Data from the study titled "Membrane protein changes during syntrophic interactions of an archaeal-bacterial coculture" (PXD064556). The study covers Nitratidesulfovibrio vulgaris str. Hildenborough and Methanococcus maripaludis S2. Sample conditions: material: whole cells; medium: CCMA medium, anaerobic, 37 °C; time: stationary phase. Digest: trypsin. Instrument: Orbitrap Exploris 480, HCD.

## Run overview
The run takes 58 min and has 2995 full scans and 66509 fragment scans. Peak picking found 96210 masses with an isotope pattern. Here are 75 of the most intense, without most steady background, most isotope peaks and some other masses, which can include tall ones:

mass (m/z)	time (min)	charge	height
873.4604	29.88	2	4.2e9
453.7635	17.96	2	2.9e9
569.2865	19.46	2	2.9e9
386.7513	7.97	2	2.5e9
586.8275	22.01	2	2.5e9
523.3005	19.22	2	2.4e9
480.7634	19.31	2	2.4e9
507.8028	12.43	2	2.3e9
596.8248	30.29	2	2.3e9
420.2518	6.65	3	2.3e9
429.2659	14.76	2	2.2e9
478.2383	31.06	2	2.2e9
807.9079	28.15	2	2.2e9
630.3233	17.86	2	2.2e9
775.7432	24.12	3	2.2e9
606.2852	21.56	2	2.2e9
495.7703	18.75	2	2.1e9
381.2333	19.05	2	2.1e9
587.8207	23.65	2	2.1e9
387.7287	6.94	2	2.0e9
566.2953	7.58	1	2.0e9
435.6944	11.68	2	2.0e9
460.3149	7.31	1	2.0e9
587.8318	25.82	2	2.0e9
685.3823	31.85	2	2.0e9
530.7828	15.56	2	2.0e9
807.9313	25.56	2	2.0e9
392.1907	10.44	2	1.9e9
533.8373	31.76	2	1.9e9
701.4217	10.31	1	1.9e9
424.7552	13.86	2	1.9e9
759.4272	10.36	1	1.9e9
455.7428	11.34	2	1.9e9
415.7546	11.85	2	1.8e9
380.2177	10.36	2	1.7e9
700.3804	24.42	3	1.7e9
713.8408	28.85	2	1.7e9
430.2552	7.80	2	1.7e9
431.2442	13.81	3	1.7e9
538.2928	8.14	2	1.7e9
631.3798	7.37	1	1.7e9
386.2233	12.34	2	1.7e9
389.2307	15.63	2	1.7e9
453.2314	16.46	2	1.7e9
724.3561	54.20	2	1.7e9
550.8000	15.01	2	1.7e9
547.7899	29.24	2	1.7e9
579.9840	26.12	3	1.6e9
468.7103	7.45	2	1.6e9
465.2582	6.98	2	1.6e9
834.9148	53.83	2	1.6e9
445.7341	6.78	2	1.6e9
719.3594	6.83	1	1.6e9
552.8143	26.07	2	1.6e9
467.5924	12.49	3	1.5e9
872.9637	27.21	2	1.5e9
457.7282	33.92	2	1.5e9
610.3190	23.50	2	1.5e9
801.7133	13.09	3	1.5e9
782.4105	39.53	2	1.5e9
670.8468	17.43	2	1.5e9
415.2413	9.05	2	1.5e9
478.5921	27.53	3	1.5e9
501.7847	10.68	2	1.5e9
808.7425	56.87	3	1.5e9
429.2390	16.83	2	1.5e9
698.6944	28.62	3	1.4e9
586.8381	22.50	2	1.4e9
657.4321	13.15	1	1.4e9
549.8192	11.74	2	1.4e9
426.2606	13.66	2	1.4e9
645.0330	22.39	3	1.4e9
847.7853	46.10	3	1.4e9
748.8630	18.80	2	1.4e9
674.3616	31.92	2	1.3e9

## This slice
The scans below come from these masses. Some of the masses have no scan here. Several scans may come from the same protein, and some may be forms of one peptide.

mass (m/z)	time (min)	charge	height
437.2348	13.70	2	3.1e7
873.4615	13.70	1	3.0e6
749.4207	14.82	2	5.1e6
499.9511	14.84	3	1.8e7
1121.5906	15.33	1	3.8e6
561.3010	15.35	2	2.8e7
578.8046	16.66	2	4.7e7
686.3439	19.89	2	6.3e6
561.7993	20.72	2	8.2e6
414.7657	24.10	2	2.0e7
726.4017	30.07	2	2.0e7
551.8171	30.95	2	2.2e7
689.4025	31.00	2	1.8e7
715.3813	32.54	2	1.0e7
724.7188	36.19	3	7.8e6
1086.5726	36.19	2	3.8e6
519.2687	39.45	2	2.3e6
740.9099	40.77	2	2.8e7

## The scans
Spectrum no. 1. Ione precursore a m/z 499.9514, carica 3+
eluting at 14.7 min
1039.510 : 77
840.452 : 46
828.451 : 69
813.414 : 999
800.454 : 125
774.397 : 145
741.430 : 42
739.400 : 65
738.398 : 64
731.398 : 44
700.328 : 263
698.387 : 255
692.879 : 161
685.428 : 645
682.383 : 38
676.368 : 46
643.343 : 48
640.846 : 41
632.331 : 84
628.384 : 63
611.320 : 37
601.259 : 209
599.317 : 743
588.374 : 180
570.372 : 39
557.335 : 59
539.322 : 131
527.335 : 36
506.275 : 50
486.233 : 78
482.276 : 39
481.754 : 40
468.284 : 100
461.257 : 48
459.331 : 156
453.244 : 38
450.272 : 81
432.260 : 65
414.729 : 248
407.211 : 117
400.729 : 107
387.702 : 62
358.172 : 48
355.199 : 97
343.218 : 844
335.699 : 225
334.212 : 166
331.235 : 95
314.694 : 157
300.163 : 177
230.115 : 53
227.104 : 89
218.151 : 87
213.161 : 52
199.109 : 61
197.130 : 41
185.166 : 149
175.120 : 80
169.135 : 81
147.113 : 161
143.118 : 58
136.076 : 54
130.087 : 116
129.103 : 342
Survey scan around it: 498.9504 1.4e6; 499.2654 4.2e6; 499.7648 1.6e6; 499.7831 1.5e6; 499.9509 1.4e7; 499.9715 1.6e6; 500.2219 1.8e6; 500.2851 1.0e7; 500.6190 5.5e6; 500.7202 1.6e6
Matched peaks: y1-H2O at 129.103; y1-NH3 at 130.087; y1 at 147.113; a2 at 185.166; int. PE-CO at 199.109; b2 at 213.161; y2 at 218.151; int. PE at 227.104; b5++ at 300.163; y3 at 331.235; y6-H2O++ at 334.212; y6++ at 343.218; int. PEK at 355.199; y7++ at 400.729; b7++ at 407.211; y4 at 459.331; int. PEKL at 468.284; int. VRDD at 486.233; int. PEKLA at 539.322; y5 at 588.374; b5 at 599.317; b11-NH3++ at 632.331; b11++ at 640.846; y11++ at 643.343; b12++ at 676.368; y6 at 685.428; y12++ at 692.879; b6 at 698.387; y7 at 800.454; b7 at 813.414; b9 at 1039.510
Best candidate: IVRDDVDPEKLAK
Confidence: secure, 99%
From: Protein translocase subunit SecD (secD, Q72B20, Nitratidesulfovibrio vulgaris)

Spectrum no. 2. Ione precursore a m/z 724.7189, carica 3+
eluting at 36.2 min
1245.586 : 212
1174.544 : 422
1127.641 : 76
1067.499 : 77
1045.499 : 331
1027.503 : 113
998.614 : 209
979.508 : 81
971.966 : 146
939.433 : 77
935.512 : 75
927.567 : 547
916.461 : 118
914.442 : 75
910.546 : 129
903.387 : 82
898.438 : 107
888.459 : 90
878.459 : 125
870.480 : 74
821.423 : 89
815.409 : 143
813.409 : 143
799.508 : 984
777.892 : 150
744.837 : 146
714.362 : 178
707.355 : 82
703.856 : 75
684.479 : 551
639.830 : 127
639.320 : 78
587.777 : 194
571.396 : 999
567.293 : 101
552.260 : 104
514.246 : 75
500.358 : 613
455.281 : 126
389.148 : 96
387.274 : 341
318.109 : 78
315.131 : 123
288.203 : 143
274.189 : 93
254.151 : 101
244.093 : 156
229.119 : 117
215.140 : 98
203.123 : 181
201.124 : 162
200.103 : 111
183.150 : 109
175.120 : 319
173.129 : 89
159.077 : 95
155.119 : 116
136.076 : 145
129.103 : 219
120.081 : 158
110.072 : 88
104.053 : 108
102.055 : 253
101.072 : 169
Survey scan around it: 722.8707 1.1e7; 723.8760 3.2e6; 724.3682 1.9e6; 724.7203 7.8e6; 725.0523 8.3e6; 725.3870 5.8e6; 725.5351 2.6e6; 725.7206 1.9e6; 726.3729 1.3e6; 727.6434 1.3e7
Matched peaks: imm(Q) at 101.072; imm(E) at 102.055; imm(H) at 110.072; imm(F) at 120.081; b2 at 159.077; int. SI-CO at 173.129; y1 at 175.120; int. AQ at 200.103; int. SI at 201.124; int. IT at 215.140; int. DL at 229.119; int. QD at 244.093; b3-H2O at 254.151; y2 at 288.203; int. AQD at 315.131; y3 at 387.274; y8-H2O++ at 455.281; y4 at 500.358; b10-H2O++ at 514.246; b6 at 567.293; y5 at 571.396; b11++ at 587.777; y6 at 684.479; b7 at 714.362; b14++ at 744.837; y7 at 799.508; b8 at 815.409; a9 at 888.459; b9-H2O at 898.438; y8-NH3 at 910.546; b9 at 916.461; y8 at 927.567; y9 at 998.614; b10 at 1045.499; y10 at 1127.641; b11 at 1174.544; b12 at 1245.586
Best candidate: ASITGHFTTEEAQDLAIVLR
Confidence: secure, 99%
From: Protein translocase subunit SecD (secD, Q72B20, Nitratidesulfovibrio vulgaris)

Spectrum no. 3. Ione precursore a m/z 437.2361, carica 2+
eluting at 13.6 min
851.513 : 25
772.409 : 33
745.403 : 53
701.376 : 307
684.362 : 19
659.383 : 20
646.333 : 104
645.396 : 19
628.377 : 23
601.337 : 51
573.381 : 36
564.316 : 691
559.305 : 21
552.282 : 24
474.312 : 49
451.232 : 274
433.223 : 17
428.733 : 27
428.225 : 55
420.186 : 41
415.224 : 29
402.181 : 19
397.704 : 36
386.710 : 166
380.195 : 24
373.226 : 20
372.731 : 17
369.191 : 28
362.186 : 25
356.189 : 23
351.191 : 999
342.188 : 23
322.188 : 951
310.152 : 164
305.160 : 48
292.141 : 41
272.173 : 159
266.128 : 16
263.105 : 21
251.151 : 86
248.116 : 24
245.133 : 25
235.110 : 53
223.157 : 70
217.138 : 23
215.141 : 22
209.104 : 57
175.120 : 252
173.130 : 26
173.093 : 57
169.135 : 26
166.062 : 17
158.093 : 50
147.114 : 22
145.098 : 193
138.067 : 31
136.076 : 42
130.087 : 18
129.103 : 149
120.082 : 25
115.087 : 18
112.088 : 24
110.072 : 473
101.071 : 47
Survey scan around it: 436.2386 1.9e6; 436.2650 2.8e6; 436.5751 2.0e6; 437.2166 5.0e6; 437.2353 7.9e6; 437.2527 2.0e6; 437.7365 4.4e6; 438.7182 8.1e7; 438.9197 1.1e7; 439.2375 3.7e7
Matched peaks: imm(H) at 110.072; imm(R-NH3) at 112.088; imm(F) at 120.082; a2 at 145.098; y1-NH3 at 158.093; b2 at 173.093; y1 at 175.120; int. AH at 209.104; int. HL-CO at 223.157; int. HL at 251.151; b3-H2O at 292.141; y2-NH3 at 305.160; b3 at 310.152; y2 at 322.188; y5-H2O++ at 342.188; y5++ at 351.191; int. HLE-H2O at 362.186; int. HLE at 380.195; y6++ at 386.710; prec-H2O++ at 428.225; y3-H2O at 433.223; y3 at 451.232; b5 at 552.282; y4 at 564.316; y5 at 701.376; y6 at 772.409
Best candidate: TAHLEFR
Confidence: secure, 99%
From: Protein translocase subunit SecD (secD, Q72B20, Nitratidesulfovibrio vulgaris)

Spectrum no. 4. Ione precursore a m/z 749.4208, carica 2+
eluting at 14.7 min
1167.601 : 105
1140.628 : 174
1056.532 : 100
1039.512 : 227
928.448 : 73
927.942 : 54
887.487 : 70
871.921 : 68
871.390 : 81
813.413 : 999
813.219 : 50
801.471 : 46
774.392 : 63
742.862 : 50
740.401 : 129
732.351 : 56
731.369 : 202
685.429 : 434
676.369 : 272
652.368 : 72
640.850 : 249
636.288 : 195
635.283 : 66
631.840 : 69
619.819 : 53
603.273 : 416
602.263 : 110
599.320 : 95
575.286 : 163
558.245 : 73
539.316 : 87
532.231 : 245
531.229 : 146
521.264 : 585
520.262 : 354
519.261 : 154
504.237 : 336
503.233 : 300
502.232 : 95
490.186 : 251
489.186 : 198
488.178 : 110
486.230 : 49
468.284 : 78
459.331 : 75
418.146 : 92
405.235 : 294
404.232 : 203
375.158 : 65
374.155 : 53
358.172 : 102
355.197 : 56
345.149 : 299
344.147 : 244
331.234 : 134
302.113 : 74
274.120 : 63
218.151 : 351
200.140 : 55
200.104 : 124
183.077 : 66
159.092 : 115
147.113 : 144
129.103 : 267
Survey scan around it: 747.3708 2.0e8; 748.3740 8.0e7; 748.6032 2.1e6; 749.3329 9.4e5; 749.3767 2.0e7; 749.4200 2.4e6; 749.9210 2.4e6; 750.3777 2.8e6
Same neutral mass as scan 1, at another charge and at about the same time. Shared peaks include that scan's b9, b11++, b12++, y1, y2, y3, y4 and y6.
Matched peaks: y1-H2O at 129.103; y1 at 147.113; y2-H2O at 200.140; y2 at 218.151; y3 at 331.234; int. PEK at 355.197; y4 at 459.331; int. PEKL at 468.284; int. VRDD at 486.230; b9++ at 520.262; b5 at 599.320; b11-H2O++ at 631.840; b11++ at 640.850; b12++ at 676.369; y6 at 685.429; b7 at 813.413; b9 at 1039.512; b10 at 1167.601
Best candidate: IVRDDVDPEKLAK
Confidence: secure, 99%
From: Protein translocase subunit SecD (secD, Q72B20, Nitratidesulfovibrio vulgaris)

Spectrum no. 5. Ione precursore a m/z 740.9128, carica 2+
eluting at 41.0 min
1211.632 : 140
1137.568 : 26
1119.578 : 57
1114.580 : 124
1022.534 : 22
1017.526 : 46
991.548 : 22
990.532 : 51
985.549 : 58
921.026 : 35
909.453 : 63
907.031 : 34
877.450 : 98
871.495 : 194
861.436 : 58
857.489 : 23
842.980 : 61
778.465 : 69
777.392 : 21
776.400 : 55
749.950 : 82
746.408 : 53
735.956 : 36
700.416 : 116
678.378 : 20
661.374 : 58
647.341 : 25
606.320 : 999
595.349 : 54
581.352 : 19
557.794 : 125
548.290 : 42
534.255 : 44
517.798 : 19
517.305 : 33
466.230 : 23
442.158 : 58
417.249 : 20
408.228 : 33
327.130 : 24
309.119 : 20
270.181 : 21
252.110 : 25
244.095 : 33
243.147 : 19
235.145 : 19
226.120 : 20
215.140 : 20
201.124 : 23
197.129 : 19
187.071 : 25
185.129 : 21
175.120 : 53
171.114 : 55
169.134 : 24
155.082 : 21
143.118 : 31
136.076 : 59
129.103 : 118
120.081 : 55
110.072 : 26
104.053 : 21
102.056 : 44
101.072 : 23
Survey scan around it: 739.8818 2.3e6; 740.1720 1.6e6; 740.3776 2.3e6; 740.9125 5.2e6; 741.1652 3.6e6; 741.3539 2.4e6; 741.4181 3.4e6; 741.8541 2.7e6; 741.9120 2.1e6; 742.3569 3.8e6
Matched peaks: imm(M) at 104.053; a2 at 143.118; int. PG at 155.082; int. VP-CO at 169.134; b2 at 171.114; y1 at 175.120; int. VP at 197.129; b3 at 270.181; int. PPGVD at 466.230; y4 at 534.255; y10++ at 557.794; y11++ at 606.320; y5 at 647.341; y6 at 746.408; y7 at 861.436; y9 at 1017.526; y10 at 1114.580; y11 at 1211.632
Best candidate: GLVPPGVDVLPMMR
Confidence: secure, 99%
From: Protein translocase subunit SecD (secD, Q72B20, Nitratidesulfovibrio vulgaris)

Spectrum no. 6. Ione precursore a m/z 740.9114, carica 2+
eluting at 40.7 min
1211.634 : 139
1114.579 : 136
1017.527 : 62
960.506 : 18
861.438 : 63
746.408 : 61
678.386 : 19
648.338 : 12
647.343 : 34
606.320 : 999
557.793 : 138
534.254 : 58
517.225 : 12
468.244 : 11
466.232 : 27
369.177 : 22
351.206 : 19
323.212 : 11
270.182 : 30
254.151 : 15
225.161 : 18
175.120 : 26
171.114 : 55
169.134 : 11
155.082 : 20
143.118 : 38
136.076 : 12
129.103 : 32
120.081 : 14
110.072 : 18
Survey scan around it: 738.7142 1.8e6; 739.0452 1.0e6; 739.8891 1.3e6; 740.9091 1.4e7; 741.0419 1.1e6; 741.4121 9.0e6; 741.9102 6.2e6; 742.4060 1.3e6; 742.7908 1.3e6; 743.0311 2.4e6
The same precursor as scan 5 and at about the same time. The peaks in common include scan 5's y5, y6, y7, y9, y10, y10++, y11 and y11++.
Matched peaks: a2 at 143.118; int. PG at 155.082; b2 at 171.114; y1 at 175.120; int. PGV at 254.151; b3 at 270.182; int. VPPG at 351.206; int. PGVD at 369.177; int. PPGVD at 466.232; int. PGVDV at 468.244; y4-NH3 at 517.225; y4 at 534.254; y10++ at 557.793; y11++ at 606.320; y5 at 647.343; y6 at 746.408; y7 at 861.438; y8 at 960.506; y9 at 1017.527; y10 at 1114.579; y11 at 1211.634
Best candidate: GLVPPGVDVLPMMR
Confidence: secure, 99%
From: Protein translocase subunit SecD (secD, Q72B20, Nitratidesulfovibrio vulgaris)

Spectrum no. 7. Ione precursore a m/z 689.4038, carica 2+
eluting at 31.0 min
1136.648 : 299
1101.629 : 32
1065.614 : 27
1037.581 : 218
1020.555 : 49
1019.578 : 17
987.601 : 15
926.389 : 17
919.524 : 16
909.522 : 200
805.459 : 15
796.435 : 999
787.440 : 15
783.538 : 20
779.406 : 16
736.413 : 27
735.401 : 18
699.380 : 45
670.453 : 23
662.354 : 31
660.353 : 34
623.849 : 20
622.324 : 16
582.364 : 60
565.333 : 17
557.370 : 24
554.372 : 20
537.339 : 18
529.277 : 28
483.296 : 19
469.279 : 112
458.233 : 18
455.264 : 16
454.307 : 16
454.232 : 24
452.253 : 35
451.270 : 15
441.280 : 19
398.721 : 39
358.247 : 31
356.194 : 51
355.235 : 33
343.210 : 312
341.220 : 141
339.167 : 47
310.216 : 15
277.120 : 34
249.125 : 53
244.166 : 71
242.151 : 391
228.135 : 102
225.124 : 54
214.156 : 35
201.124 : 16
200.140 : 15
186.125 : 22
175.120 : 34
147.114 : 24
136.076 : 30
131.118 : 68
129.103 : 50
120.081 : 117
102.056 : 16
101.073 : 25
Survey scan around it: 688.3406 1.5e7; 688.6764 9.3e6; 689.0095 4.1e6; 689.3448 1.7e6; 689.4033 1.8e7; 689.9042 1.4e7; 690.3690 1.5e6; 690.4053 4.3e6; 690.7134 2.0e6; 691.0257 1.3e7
Matched peaks: imm(Q) at 101.073; y1 at 175.120; int. QV-CO at 200.140; a2 at 214.156; b2-NH3 at 225.124; int. QV at 228.135; b2 at 242.151; b3 at 341.220; y3 at 343.210; int. QVQ at 356.194; y8++ at 398.721; b4-H2O at 451.270; b4-NH3 at 452.253; int. PGLAD at 454.232; y9++ at 455.264; y4 at 458.233; b4 at 469.279; y5 at 529.277; a5 at 554.372; b5-NH3 at 565.333; b5 at 582.364; y12-H2O++ at 623.849; y7 at 699.380; y8-NH3 at 779.406; y8 at 796.435; y9 at 909.522; y10-H2O at 1019.578; y10-NH3 at 1020.555; y10 at 1037.581; y11 at 1136.648
Best candidate: IQVQLPGLADPAR
Confidence: secure, 99%
From: Protein translocase subunit SecD (secD, Q72B20, Nitratidesulfovibrio vulgaris)

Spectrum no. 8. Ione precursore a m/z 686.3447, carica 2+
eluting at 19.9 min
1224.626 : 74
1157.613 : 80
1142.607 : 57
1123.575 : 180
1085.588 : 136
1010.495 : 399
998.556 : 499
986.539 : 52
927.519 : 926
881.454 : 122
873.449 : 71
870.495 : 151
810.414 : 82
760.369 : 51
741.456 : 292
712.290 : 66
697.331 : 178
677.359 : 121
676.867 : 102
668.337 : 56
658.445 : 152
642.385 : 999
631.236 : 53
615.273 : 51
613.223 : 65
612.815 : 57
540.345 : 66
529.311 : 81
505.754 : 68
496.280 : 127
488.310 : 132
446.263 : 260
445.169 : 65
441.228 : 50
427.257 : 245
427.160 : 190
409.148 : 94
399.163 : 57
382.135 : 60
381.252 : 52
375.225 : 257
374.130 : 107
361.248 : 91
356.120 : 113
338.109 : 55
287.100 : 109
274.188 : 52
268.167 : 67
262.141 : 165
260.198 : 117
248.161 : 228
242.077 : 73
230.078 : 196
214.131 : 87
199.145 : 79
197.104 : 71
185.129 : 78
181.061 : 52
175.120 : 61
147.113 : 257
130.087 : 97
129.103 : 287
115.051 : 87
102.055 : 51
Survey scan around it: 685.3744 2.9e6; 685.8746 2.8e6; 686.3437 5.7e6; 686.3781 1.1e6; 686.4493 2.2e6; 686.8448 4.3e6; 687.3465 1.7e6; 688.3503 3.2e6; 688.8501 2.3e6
Matched peaks: imm(E) at 102.055; b2 at 115.051; y1-H2O at 129.103; y1-NH3 at 130.087; y1 at 147.113; int. AL at 185.129; b3 at 230.078; y2 at 262.141; int. PVA at 268.167; b4 at 287.100; b5-H2O at 356.120; b5 at 374.130; y3 at 375.225; int. PVAL at 381.252; b6-H2O at 427.160; b6 at 445.169; y4 at 446.263; int. PVALD at 496.280; b8-H2O at 613.223; b8 at 631.236; y6 at 642.385; b9-H2O at 712.290; y7 at 741.456; y8 at 870.495; y9 at 927.519; y10 at 998.556; y11 at 1085.588; y12 at 1142.607
Best candidate: GGDGSAGEVPVALDK
Confidence: secure, 99%
From: Protein translocase subunit SecD (secD, Q72B20, Nitratidesulfovibrio vulgaris)
Probable second peptide in the scan: GRPAEADIAELTK [z=2] - b2 at 214.131; y2 at 248.161; y3 at 361.248; b7 at 697.331; b8 at 810.414; b9 at 881.454; b10 at 1010.495; b11 at 1123.575; y11 at 1157.613; b12 at 1224.626

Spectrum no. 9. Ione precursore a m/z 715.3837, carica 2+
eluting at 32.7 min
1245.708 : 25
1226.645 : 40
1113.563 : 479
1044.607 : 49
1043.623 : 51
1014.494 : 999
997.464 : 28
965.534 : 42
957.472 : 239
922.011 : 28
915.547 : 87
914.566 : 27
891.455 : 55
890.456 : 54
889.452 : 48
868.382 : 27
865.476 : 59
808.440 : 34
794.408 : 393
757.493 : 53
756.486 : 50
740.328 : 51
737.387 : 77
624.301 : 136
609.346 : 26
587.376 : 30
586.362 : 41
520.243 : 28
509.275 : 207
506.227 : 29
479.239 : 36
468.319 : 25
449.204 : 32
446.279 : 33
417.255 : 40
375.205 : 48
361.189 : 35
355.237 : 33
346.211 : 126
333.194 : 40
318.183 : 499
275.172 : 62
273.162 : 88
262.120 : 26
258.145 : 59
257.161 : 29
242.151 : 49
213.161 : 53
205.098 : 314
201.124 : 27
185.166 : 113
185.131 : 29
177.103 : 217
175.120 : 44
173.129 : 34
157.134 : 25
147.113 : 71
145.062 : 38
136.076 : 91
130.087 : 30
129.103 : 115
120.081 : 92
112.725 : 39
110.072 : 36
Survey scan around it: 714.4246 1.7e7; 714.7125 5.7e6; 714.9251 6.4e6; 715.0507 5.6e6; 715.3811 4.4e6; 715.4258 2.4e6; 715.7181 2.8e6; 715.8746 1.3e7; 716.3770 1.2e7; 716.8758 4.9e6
Matched peaks: none made
Best candidate: no confident match

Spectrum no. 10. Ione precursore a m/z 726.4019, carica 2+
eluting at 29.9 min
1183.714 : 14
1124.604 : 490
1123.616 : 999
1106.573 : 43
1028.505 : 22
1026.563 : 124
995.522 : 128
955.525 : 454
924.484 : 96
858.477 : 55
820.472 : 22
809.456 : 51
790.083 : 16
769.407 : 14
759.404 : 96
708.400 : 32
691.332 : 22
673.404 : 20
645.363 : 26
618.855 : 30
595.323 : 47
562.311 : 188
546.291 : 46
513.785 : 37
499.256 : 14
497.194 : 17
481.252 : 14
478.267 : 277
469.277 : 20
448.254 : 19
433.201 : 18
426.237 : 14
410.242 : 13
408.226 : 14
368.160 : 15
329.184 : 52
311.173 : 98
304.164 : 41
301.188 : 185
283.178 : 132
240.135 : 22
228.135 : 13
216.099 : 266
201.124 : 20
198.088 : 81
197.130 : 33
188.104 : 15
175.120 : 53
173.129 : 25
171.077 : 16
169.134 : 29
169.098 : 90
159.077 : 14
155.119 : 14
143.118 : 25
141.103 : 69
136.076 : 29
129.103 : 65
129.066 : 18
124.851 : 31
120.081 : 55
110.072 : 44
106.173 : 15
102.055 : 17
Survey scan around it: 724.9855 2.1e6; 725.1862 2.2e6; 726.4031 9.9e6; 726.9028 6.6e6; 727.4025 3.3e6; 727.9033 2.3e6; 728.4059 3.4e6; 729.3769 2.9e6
Matched peaks: imm(E) at 102.055; b2 at 129.066; int. PA-CO at 141.103; int. PA at 169.098; int. PV-CO at 169.134; int. SL-CO at 173.129; y1 at 175.120; a3 at 188.104; int. PV at 197.130; b3-H2O at 198.088; int. SL at 201.124; b3 at 216.099; a4 at 301.188; y2 at 304.164; b4-H2O at 311.173; b4 at 329.184; b5-H2O at 408.226; int. PVNV at 410.242; b5 at 426.237; y8++ at 478.267; y9++ at 513.785; y4 at 546.291; y10++ at 562.311; y11++ at 618.855; y5 at 645.363; y6 at 759.404; y7 at 858.477; y8 at 955.525; y9 at 1026.563; y10 at 1123.616
Best candidate: AGSLPAPVNVLEER
Confidence: secure, 99%
From: Protein translocase subunit SecD (secD, Q72B20, Nitratidesulfovibrio vulgaris)
Probable second peptide in the scan: TGGIEADTLFATTR [z=2] - b2 at 159.077; y4 at 448.254; y5 at 595.323; y7 at 809.456; y8 at 924.484; y9 at 995.522

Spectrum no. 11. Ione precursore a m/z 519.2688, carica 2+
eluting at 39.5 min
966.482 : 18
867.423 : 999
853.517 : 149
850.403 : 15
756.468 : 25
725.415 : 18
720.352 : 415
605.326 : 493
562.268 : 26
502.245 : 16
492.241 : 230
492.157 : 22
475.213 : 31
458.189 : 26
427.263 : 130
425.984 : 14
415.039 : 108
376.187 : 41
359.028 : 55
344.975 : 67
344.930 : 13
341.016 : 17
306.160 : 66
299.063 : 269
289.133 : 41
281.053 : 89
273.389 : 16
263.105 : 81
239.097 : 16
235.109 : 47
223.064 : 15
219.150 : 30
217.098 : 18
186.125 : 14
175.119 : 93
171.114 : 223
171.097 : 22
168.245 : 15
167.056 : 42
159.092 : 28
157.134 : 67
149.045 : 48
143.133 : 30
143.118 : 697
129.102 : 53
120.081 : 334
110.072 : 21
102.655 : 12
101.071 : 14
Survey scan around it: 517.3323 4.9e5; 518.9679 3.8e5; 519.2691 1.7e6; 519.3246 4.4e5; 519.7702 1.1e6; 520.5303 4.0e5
Matched peaks: imm(F) at 120.081; a2 at 143.118; imm(W) at 159.092; b2 at 171.114; y1 at 175.119; int. FD-CO at 235.109; int. FD at 263.105; y2-NH3 at 289.133; y2 at 306.160; int. FDL at 376.187; y3-NH3 at 475.213; y3 at 492.241; int. FDLW at 562.268; y4 at 605.326; y5 at 720.352; y6-NH3 at 850.403; y6 at 867.423; y7 at 966.482
Best candidate: AVFDLWMR
Confidence: secure, 99%
From: Protein translocase subunit SecD (secD, Q72B20, Nitratidesulfovibrio vulgaris)

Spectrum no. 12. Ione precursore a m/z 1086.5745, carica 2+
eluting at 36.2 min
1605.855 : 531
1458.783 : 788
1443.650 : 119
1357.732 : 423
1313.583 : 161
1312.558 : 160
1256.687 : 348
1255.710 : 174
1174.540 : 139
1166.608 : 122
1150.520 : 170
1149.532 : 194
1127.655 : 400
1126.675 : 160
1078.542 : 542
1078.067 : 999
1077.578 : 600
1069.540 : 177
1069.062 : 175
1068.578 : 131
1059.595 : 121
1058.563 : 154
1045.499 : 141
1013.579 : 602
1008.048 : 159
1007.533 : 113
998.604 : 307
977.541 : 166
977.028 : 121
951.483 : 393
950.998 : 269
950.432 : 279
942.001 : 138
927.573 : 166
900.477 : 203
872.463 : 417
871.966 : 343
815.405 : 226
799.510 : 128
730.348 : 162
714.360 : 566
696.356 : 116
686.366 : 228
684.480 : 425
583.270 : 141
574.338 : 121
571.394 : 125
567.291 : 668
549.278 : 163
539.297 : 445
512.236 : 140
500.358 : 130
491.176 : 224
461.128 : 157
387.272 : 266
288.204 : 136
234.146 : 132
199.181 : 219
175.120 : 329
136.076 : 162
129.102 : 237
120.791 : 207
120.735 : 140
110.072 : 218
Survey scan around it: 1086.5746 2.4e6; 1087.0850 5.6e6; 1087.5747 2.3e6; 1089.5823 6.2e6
Same neutral mass as scan 2, in a different charge state and at about the same time. The peaks in common include that scan's y3, y4, y5, y6, y7, y8, y9 and y10.
Matched peaks: imm(H) at 110.072; y1 at 175.120; y2 at 288.204; y3 at 387.272; y4 at 500.358; a6 at 539.297; b6-H2O at 549.278; b6 at 567.291; y5 at 571.394; y6 at 684.480; a7 at 686.366; b7-H2O at 696.356; b7 at 714.360; y7 at 799.510; b8 at 815.405; y15++ at 871.966; y15++ 13C at 872.463; y16++ at 900.477; y8 at 927.573; y17-H2O++ at 942.001; y17++ at 950.998; y9 at 998.604; y18++ at 1007.533; b10 at 1045.499; prec-H2O++ at 1077.578; prec-NH3++ at 1078.067; y10 at 1127.655; b11 at 1174.540; y11 at 1256.687; y12 at 1357.732; y13 at 1458.783; y14 at 1605.855
Best candidate: ASITGHFTTEEAQDLAIVLR
Confidence: secure, 99%
From: Protein translocase subunit SecD (secD, Q72B20, Nitratidesulfovibrio vulgaris)

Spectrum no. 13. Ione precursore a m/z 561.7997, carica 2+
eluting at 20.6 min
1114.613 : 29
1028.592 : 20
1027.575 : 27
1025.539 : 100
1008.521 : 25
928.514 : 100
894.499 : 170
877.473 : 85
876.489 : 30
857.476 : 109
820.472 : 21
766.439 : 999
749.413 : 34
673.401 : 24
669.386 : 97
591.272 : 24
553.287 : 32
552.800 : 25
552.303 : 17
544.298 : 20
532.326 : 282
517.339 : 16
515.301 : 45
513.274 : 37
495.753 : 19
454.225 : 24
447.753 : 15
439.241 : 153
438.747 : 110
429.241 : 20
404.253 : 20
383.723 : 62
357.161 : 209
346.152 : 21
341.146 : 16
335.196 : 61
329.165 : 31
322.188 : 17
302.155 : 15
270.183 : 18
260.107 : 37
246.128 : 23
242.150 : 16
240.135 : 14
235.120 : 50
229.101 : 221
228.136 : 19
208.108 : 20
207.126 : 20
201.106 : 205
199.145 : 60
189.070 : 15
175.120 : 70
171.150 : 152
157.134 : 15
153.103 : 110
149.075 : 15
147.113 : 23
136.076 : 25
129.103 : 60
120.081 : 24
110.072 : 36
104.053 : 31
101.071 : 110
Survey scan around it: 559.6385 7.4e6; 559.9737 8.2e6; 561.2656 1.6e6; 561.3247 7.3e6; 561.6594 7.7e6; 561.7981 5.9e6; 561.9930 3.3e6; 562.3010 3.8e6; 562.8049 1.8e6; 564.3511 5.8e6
Matched peaks: none made
Best candidate: no reliable match
Some peaks fit a peptide that may have been co-isolated: VVAAINSVAPNELKEK [z=3] - y1 at 147.113; b2 at 199.145; b3 at 270.183; y3 at 404.253; y7 at 857.476; y8 at 928.514; y9 at 1027.575; y10 at 1114.613

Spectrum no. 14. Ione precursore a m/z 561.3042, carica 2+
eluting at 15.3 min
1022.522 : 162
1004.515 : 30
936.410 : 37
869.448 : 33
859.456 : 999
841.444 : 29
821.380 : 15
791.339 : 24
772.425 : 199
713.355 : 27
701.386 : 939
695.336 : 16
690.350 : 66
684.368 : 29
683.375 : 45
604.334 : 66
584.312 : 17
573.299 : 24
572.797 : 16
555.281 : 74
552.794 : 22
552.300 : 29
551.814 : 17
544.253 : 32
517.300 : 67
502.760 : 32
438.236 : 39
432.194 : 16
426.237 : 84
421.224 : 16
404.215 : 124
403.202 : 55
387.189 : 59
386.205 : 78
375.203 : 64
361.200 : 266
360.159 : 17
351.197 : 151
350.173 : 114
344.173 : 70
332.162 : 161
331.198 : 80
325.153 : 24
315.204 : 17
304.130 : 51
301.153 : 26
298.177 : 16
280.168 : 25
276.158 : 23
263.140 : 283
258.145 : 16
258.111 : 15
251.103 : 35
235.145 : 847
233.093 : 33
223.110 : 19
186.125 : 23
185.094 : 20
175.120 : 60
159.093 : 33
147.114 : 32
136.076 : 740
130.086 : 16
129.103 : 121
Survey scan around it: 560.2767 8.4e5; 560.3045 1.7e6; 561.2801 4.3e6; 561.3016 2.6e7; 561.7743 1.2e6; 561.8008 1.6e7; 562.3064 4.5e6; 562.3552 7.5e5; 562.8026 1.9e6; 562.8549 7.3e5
Matched peaks: y1-H2O at 129.103; y1-NH3 at 130.086; imm(Y) at 136.076; y1 at 147.114; int. PS at 185.094; int. YS-CO at 223.110; int. YS-H2O at 233.093; a2 at 235.145; int. YS at 251.103; int. QE at 258.111; y2-H2O at 258.145; b2 at 263.140; y2 at 276.158; int. PSI-H2O at 280.168; int. PSI at 298.177; b3-H2O at 332.162; b3 at 350.173; y6++ at 351.197; y3-H2O at 386.205; y3-NH3 at 387.189; b4-H2O at 403.202; y3 at 404.215; y8-H2O++ at 421.224; int. PSIQ at 426.237; y9-H2O++ at 502.760; y4 at 517.300; int. PSIQE at 555.281; y5 at 604.334; y6-H2O at 683.375; y6 at 701.386; y7 at 772.425; y8-H2O at 841.444; y8 at 859.456; y9-H2O at 1004.515; y9 at 1022.522
Best candidate: VYSAPSIQEK
Confidence: probable, 90%
From: Protein translocase subunit SecD (secD, Q72B20, Nitratidesulfovibrio vulgaris)
Probable second peptide in the scan: GKDMPFDPSK [z=2] - b2 at 186.125; b3 at 301.153; y3 at 331.198; b4 at 432.194; y6 at 690.350; b7 at 791.339

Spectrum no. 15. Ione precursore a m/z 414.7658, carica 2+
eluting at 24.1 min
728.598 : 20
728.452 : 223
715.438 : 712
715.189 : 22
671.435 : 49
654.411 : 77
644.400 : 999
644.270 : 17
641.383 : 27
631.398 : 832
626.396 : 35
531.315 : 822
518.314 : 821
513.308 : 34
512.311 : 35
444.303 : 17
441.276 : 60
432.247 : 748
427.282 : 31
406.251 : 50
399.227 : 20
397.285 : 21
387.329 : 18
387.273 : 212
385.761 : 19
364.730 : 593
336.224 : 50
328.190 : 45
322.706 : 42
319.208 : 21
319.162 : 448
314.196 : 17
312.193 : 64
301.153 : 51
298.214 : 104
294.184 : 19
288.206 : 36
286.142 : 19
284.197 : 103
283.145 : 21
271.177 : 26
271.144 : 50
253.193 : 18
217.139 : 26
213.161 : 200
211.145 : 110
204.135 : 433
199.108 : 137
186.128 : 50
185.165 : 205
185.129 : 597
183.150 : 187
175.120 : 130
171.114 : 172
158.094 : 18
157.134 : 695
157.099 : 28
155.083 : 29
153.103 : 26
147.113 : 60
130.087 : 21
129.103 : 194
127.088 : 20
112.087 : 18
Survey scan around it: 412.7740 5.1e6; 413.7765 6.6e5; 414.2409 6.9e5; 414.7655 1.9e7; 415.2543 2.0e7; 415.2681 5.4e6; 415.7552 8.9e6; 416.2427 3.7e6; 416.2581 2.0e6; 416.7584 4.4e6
Matched peaks: y1-H2O at 129.103; y1-NH3 at 130.087; y1 at 147.113; a2 at 157.134; b2 at 185.129; int. IV-CO at 185.165; y2 at 204.135; int. IV at 213.161; int. AIV at 284.197; int. LDG at 286.142; b3 at 298.214; y3-H2O at 301.153; y3 at 319.162; y6++ at 322.706; int. VLD at 328.190; b4 at 397.285; prec-NH3++ at 406.251; y4 at 432.247; int. IVLD at 441.276; y5-H2O at 513.308; y5 at 531.315; y6-H2O at 626.396; y6 at 644.400; y7 at 715.438
Best candidate: LAIVLDGK
Confidence: secure, 99%
From: Protein translocase subunit SecD (secD, Q72B20, Nitratidesulfovibrio vulgaris)
Probable second peptide in the scan: TPLMVIR [z=2] - y1 at 175.120; b2 at 199.108; y2 at 288.206; b3 at 312.193; y3 at 387.273; y4 at 518.314; y5 at 631.398; y6 at 728.452

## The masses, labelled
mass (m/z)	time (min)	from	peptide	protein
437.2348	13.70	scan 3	TAHLEFR	secD
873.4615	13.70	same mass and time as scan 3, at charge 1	TAHLEFR	secD
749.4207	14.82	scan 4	IVRDDVDPEKLAK	secD
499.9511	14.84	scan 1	IVRDDVDPEKLAK	secD
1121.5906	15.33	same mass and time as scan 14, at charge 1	VYSAPSIQEK	secD
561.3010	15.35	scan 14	VYSAPSIQEK	secD
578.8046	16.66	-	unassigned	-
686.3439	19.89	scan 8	GGDGSAGEVPVALDK	secD
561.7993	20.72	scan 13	unassigned	-
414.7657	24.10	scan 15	LAIVLDGK	secD
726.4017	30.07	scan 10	AGSLPAPVNVLEER	secD
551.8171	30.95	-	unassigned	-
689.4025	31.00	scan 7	IQVQLPGLADPAR	secD
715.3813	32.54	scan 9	unassigned	-
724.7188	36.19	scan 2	ASITGHFTTEEAQDLAIVLR	secD
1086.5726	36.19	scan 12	ASITGHFTTEEAQDLAIVLR	secD
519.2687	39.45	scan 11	AVFDLWMR	secD
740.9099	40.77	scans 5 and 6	GLVPPGVDVLPMMR	secD

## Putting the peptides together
- Scans 1, 2, 3, 4, 5, 6, 7, 8, 10, 11, 12, 14 and 15: 10 peptides of Protein translocase subunit SecD (secD, Q72B20, Nitratidesulfovibrio vulgaris). These scans cover residues 184-196, 204-237, 239-253, 301-318, 324-357 and 516-523 of its 532 residues.